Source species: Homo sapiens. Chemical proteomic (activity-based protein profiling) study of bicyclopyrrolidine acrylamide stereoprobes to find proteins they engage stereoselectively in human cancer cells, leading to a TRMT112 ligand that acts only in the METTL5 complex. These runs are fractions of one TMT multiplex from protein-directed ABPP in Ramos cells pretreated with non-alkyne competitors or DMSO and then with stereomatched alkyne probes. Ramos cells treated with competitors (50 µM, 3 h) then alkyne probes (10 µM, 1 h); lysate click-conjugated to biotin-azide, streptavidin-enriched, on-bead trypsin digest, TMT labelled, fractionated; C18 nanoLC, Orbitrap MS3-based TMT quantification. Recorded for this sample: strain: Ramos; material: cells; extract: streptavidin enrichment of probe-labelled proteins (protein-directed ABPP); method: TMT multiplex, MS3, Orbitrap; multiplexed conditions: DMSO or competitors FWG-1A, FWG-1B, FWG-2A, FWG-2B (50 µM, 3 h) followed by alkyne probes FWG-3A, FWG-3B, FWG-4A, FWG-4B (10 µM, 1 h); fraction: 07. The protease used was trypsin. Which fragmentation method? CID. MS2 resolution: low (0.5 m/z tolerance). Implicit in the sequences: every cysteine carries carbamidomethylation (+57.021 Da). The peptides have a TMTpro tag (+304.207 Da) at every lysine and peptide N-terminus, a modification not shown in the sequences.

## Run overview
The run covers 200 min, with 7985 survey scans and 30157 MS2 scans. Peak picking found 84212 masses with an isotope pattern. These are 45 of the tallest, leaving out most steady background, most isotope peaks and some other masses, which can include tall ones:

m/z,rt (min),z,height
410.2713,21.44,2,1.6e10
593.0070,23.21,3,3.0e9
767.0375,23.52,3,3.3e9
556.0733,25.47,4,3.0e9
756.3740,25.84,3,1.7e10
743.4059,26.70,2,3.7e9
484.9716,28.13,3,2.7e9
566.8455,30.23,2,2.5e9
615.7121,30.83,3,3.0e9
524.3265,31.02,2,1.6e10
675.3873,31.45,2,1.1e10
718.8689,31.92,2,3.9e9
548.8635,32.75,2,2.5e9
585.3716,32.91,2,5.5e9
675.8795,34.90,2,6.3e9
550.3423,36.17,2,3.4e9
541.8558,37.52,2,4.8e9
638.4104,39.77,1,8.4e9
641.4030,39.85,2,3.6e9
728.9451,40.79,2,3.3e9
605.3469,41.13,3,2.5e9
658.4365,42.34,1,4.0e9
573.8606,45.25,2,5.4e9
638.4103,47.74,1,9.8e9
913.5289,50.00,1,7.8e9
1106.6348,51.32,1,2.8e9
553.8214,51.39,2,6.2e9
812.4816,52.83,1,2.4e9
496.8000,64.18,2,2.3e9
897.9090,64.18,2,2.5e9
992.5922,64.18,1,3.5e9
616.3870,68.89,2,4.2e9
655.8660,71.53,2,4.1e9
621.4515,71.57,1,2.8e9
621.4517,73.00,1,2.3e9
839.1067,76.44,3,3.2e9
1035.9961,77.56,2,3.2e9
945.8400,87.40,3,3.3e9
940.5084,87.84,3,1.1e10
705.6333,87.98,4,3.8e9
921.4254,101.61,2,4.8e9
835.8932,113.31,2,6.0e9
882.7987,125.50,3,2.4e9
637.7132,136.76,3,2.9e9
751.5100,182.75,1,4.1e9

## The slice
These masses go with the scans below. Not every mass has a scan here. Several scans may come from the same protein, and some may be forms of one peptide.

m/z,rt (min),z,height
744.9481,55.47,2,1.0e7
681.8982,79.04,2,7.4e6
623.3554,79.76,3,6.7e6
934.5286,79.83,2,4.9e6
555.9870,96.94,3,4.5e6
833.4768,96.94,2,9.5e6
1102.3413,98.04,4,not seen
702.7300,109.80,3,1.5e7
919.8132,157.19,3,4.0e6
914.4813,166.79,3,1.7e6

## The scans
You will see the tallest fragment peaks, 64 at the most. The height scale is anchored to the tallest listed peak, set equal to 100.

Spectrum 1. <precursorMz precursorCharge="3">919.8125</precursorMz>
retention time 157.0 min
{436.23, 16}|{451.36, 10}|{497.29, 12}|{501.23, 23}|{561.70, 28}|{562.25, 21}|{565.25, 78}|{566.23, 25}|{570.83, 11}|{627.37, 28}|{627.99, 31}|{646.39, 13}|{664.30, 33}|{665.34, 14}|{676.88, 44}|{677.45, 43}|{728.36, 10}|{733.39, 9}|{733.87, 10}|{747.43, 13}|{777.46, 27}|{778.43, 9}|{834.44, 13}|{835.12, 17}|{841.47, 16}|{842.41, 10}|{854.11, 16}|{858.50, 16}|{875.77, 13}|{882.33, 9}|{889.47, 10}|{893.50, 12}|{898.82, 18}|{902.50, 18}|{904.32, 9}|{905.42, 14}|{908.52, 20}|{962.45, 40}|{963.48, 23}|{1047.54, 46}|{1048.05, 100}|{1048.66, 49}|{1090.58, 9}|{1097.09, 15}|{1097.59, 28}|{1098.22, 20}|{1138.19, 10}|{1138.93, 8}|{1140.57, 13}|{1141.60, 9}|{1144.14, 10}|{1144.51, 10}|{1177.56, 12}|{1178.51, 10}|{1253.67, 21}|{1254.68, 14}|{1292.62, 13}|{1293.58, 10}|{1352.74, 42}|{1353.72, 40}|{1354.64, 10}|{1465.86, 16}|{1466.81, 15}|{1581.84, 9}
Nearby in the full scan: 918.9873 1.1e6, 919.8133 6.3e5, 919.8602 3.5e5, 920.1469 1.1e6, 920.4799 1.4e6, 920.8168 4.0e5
Peak annotations: 436.23 y3, 565.25 y4, 566.23 y4 13C, 646.39 b3, 664.30 y5, 665.34 y5 13C, 676.88 b9++, 733.87 b10++, 747.43 b4, 777.46 y6, 778.43 y6 13C, 834.44 b12++, 889.47 b13-H2O++, 898.82 b13++, 905.42 y7, 962.45 y8, 963.48 y8 13C, 1048.05 b16++, 1090.58 y9, 1097.59 b17++, 1140.57 b7, 1141.60 b7 13C, 1177.56 y10, 1178.51 y10 13C, 1253.67 b8, 1254.68 b8 13C, 1292.62 y11, 1293.58 y11 13C, 1352.74 b9, 1353.72 b9 13C, 1465.86 b10, 1466.81 b10 13C
Likeliest peptide: DILTYTELVLDSQGQLVEM(+15.99)NR, 99%
From: Acetyl-CoA carboxylase 2 (ACACB, O00763)

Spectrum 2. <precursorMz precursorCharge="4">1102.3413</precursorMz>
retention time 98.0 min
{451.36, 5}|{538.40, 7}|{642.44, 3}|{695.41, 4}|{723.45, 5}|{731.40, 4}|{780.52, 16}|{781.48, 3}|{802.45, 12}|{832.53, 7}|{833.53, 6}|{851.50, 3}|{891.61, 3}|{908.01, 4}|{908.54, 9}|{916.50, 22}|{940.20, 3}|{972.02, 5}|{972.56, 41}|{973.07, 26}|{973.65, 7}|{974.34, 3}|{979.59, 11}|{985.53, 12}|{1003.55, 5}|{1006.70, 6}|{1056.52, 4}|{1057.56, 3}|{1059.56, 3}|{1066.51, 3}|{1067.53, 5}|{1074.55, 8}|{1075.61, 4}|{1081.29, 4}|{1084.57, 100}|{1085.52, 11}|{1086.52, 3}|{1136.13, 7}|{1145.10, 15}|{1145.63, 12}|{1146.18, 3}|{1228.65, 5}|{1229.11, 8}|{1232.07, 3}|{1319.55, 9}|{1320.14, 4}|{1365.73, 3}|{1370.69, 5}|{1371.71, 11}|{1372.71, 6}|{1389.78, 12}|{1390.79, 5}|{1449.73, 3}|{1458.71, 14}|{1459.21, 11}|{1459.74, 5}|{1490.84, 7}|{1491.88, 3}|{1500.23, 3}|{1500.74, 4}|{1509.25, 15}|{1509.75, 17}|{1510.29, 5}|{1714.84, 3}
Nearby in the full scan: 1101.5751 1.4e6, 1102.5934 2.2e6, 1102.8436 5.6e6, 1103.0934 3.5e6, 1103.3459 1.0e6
Peak annotations: 451.36 y1, 538.40 y2, 695.41 y11++, 723.45 y4, 780.52 y5, 781.48 y5 13C, 851.50 b11++, 891.61 y6-NH3, 908.01 b12++, 908.54 y6, 972.56 b13++, 979.59 y7, 1059.56 y18++, 1074.55 y8-H2O, 1145.10 b16++, 1365.73 b20++, 1371.71 y11-H2O, 1372.71 y11-H2O 13C, 1389.78 y11, 1390.79 y11 13C, 1458.71 b22++, 1490.84 y12, 1491.88 y12 13C, 1509.75 b23++
Likeliest peptide: TPKPVEPAASDLEPFTPTDQSVTPEAIAQGGQSK, 90%
From: Mediator of DNA damage checkpoint protein 1 (MDC1, Q14676)

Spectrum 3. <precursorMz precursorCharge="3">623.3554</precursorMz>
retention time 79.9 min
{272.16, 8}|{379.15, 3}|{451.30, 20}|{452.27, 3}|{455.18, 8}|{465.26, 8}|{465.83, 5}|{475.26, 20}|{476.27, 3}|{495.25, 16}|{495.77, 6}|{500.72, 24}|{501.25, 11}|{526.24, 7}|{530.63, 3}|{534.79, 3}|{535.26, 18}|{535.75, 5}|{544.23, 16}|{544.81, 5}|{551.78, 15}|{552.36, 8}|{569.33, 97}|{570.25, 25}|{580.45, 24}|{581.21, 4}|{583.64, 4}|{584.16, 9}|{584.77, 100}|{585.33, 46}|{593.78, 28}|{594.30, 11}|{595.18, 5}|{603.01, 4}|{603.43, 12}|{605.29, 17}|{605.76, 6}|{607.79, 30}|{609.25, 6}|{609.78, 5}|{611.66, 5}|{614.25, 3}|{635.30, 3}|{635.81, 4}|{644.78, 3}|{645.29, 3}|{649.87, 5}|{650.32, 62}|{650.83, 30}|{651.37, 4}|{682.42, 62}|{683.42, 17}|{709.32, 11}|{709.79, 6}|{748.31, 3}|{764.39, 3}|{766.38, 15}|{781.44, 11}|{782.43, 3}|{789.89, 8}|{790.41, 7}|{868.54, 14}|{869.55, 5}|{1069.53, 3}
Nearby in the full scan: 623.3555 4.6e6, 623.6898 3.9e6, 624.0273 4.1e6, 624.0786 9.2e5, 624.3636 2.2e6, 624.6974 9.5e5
Peak annotations: 272.16 y2, 465.26 b8++, 475.26 b2, 476.27 b2 13C, 500.72 b9++, 535.26 b10-H2O++, 544.23 b10++, 569.33 y5, 570.25 y5 13C, 584.77 b11-H2O++, 593.78 b11++, 650.32 b12++, 682.42 y6, 683.42 y6 13C, 781.44 y7, 782.43 y7 13C, 789.89 b15-H2O++, 868.54 y8, 869.55 y8 13C, 1069.53 b10-H2O
Likeliest peptide: AVPGGAGDASVLPSLPR, 90%
From: Regulator of microtubule dynamics protein 3 (RMDN3, Q96TC7)

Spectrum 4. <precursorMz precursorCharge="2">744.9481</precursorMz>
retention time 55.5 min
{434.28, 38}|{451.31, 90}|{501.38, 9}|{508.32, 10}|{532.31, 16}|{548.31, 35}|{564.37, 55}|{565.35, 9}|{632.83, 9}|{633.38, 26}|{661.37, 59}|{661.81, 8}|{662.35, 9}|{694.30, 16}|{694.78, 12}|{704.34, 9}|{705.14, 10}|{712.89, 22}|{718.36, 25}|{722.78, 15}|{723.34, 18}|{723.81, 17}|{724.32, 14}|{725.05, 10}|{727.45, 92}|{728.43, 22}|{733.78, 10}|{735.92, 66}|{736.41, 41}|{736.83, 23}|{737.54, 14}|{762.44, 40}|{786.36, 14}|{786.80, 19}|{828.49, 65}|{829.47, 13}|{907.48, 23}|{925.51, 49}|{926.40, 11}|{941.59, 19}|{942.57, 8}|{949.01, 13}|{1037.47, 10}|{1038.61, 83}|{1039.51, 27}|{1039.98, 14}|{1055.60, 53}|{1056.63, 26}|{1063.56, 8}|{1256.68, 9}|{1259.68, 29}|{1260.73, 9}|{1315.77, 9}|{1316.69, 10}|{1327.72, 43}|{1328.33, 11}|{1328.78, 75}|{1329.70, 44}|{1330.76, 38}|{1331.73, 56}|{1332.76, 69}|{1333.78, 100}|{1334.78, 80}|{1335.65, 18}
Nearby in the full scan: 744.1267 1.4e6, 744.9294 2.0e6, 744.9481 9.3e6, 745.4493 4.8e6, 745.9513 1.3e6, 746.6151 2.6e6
Peak annotations: 434.28 b1, 451.31 y1, 548.31 b2, 564.37 y2, 565.35 y2 13C, 633.38 a3, 661.37 b3, 727.45 y3, 728.43 y3 13C, 735.92 p-H2O++, 762.44 b4, 828.49 y4, 829.47 y4 13C, 907.48 b5-H2O, 925.51 b5, 926.40 b5 13C, 941.59 y5, 942.57 y5 13C, 1038.61 b6, 1039.51 b6 13C, 1055.60 y6, 1056.63 y6 13C
Likeliest peptide: ENITYLK, 99%
From: Acetyl-CoA carboxylase 2 (ACACB, O00763)

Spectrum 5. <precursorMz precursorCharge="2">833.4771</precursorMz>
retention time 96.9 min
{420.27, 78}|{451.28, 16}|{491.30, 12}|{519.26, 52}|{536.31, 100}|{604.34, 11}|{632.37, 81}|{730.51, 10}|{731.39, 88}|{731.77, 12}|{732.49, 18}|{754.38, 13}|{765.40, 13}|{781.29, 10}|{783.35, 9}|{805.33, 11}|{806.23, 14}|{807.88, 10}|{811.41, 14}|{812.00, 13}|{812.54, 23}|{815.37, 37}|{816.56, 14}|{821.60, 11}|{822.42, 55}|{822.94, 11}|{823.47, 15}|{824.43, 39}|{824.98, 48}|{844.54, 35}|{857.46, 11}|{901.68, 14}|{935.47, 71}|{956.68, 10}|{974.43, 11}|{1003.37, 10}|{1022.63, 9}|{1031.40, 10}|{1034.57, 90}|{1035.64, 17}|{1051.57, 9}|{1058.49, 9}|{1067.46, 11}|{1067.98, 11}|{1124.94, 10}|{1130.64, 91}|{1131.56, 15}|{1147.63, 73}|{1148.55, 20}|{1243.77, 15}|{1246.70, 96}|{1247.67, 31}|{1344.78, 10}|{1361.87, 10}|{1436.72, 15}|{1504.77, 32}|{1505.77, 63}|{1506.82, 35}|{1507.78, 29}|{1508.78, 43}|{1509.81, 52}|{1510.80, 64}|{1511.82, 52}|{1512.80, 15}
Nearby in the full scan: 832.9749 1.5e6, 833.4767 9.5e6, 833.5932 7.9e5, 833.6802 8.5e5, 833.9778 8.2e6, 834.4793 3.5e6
Peak annotations: 420.27 b1, 491.30 a2, 519.26 b2, 536.31 y4, 604.34 a3, 632.37 b3, 731.39 b4, 765.40 y6, 805.33 y7-NH3, 822.42 y7, 824.43 p-H2O++, 844.54 b5, 901.68 b6, 935.47 y8, 1034.57 y9, 1035.64 y9 13C, 1130.64 b8, 1131.56 b8 13C, 1147.63 y10, 1148.55 y10 13C, 1243.77 b9, 1246.70 y11, 1247.67 y11 13C, 1344.78 b10
Likeliest peptide: DVIVIGNDITFR, 99%
From: Acetyl-CoA carboxylase 2 (ACACB, O00763)

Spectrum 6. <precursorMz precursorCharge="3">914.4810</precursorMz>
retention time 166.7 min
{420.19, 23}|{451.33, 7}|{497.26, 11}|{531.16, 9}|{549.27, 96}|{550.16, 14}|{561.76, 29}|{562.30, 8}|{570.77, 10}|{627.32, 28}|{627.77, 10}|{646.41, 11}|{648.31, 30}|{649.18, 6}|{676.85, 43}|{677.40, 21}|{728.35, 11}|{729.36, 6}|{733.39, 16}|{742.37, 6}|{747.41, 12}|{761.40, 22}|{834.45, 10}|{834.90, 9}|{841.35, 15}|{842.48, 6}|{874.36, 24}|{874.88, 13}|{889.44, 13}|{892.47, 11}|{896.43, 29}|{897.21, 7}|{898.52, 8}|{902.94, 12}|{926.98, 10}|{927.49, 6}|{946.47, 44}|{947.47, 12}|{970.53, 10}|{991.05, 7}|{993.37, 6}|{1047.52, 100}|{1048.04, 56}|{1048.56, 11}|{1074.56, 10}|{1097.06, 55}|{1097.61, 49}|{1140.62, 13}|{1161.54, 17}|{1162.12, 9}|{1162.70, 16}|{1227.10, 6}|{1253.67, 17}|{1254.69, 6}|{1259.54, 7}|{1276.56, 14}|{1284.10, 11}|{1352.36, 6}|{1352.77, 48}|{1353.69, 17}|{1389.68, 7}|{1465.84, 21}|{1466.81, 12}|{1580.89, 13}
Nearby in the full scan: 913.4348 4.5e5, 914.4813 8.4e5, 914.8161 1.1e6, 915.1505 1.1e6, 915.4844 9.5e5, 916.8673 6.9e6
Compared with scan 1, the neutral mass is about 15.99 Da lighter. The peaks in common include scan 1's b7, b8, b9, b9++, b10, b10++, b12++ and b13++. Moved by the same mass: scan 1's y4 to 549.27, y5 to 648.31, y6 to 761.40, y7 to 889.44, y8 to 946.47.
Peak annotations: 420.19 y3 or b1, 531.16 y4-H2O, 549.27 y4, 550.16 y4 13C, 570.77 b7++, 627.32 b8++, 646.41 b3, 648.31 y5, 649.18 y5 13C, 676.85 b9++, 733.39 b10++, 747.41 b4, 761.40 y6, 834.45 b12++, 889.44 y7, 892.47 b5-H2O, 898.52 b13++, 926.98 b14++, 946.47 y8, 947.47 y8 13C, 991.05 b15++, 1047.52 b16++, 1074.56 y9, 1097.06 b17++, 1140.62 b7, 1161.54 y10 or y20++, 1227.10 b19++, 1253.67 b8, 1254.69 b8 13C, 1259.54 y11-NH3, 1276.56 y11, 1284.10 b20++, 1352.77 b9, 1353.69 b9 13C, 1389.68 y12, 1465.84 b10, 1466.81 b10 13C, 1580.89 b11
Likeliest peptide: DILTYTELVLDSQGQLVEMNR, 99%
From: Acetyl-CoA carboxylase 2 (ACACB, O00763)

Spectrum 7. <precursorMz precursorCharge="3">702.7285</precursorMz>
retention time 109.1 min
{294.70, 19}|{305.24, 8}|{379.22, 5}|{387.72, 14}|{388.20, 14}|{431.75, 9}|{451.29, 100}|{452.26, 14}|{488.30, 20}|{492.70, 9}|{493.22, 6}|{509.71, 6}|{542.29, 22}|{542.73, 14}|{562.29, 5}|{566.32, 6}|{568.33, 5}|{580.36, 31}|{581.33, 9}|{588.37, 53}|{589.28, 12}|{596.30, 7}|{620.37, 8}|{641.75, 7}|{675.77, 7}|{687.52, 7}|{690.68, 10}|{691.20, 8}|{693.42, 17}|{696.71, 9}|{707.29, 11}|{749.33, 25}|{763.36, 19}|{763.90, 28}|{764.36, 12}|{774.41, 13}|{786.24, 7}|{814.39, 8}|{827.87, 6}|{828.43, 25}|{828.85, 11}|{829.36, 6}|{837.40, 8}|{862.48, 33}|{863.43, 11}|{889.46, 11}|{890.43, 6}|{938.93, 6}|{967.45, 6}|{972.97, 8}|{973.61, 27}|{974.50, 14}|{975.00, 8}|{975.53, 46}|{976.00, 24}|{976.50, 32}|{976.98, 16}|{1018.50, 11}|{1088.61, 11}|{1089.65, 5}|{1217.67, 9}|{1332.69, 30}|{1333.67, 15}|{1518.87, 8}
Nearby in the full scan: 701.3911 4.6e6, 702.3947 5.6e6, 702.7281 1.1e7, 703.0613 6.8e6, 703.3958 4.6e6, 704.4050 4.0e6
Peak annotations: 294.70 y2++, 387.72 y3++, 431.75 b5++, 451.29 y1, 452.26 y1 13C, 488.30 b6++, 493.22 a2, 509.71 y5++, 566.32 y6++, 588.37 y2, 589.28 y2 13C, 620.37 b3, 696.71 p-H2O+++, 749.33 b4, 774.41 y3, 837.40 y11++, 862.48 b5, 863.43 b5 13C, 889.46 y4, 890.43 y4 13C, 975.53 b6, 1018.50 y5, 1088.61 b7, 1089.65 b7 13C, 1217.67 b8, 1332.69 b9, 1333.67 b9 13C, 1518.87 b10
Likeliest peptide: ESVELLLEDWHK, 99%
From: Nesprin-2 (SYNE2, Q8WXH0)

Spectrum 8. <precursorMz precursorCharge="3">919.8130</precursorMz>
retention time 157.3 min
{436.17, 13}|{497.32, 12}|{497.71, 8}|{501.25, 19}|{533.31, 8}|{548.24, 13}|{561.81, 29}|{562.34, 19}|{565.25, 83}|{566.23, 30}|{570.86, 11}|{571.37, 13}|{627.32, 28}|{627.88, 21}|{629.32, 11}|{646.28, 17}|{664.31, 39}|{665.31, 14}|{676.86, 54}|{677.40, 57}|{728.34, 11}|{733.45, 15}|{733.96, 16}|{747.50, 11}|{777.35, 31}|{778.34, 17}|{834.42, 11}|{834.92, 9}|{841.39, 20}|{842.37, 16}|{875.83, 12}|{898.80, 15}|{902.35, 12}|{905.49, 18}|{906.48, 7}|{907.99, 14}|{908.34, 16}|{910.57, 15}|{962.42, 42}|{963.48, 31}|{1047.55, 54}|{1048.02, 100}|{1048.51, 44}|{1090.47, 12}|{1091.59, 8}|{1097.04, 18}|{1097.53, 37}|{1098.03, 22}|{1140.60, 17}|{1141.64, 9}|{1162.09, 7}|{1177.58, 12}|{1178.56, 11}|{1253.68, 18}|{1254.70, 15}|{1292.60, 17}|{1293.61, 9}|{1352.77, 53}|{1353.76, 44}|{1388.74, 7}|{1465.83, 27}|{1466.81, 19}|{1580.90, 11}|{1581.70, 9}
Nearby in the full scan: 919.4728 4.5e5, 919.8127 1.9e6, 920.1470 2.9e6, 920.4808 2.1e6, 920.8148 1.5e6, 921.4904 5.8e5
The same precursor as scan 1 and at about the same time. The peaks in common include that scan's y4, y5, y6, y7, y8, y9, y10 and y11.
Peak annotations: 436.17 y3, 533.31 b2, 548.24 y4-NH3, 565.25 y4, 566.23 y4 13C, 646.28 y5-H2O or b3, 664.31 y5, 665.31 y5 13C, 676.86 b9++, 733.45 b10++, 747.50 b4, 777.35 y6, 778.34 y6 13C, 834.42 b12++, 898.80 b13++, 905.49 y7, 906.48 y7 13C, 910.57 b5, 962.42 y8, 963.48 y8 13C, 1048.02 b16++, 1090.47 y9, 1091.59 y9 13C, 1097.53 b17++, 1140.60 b7, 1141.64 b7 13C, 1162.09 b18++, 1177.58 y10, 1178.56 y10 13C, 1253.68 b8, 1254.70 b8 13C, 1292.60 y11, 1293.61 y11 13C, 1352.77 b9, 1353.76 b9 13C, 1388.74 y12-NH3, 1465.83 b10, 1466.81 b10 13C, 1580.90 b11
Likeliest peptide: DILTYTELVLDSQGQLVEM(+15.99)NR, 99%
From: Acetyl-CoA carboxylase 2 (ACACB, O00763)

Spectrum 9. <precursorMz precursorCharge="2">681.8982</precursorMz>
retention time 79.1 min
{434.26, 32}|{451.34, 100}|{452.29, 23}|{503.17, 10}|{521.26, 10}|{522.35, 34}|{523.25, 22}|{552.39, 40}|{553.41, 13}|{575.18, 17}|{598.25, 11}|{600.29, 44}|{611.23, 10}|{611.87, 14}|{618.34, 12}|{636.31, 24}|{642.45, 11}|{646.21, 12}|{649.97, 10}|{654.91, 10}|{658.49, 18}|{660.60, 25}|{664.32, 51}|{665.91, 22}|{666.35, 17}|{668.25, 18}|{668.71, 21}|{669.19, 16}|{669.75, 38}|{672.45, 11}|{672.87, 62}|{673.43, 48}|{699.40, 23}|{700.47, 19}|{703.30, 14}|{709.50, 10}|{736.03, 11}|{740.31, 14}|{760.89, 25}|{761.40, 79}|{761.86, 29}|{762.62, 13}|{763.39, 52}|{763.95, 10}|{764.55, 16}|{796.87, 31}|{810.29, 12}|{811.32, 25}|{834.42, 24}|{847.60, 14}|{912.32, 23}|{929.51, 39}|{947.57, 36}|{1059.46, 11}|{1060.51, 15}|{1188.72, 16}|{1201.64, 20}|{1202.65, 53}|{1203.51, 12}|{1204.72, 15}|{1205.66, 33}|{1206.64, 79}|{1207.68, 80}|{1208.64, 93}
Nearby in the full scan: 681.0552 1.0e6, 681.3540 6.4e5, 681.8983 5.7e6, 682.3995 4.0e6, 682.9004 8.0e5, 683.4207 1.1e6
Peak annotations: 434.26 b1, 503.17 b2-H2O, 521.26 b2, 600.29 y5, 672.87 p-H2O++, 763.39 b4, 834.42 b5, 929.51 y8, 947.57 b6, 1060.51 b7, 1188.72 b8
Likeliest peptide: ESLEALLQR, 85%
From: Pre-mRNA-processing factor 6 (PRPF6, O94906)

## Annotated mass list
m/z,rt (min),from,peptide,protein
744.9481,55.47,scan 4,ENITYLK,ACACB
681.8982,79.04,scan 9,ESLEALLQR,PRPF6
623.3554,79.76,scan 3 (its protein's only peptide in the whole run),AVPGGAGDASVLPSLPR,RMDN3 (rests on one peptide)
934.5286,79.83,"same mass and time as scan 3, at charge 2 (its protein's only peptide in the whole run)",AVPGGAGDASVLPSLPR,RMDN3 (rests on one peptide)
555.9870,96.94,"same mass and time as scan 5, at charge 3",DVIVIGNDITFR,ACACB
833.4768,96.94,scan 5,DVIVIGNDITFR,ACACB
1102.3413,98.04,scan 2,TPKPVEPAASDLEPFTPTDQSVTPEAIAQGGQSK,MDC1
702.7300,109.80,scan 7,ESVELLLEDWHK,SYNE2
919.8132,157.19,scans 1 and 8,DILTYTELVLDSQGQLVEM(+15.99)NR,ACACB
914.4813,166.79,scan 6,DILTYTELVLDSQGQLVEMNR,ACACB

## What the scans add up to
- Scans 1, 4, 5, 6 and 8: 3 peptides of Acetyl-CoA carboxylase 2 (ACACB, O00763). These scans cover residues 1741-1761, 1787-1798 and 2401-2407 of its 2458 residues.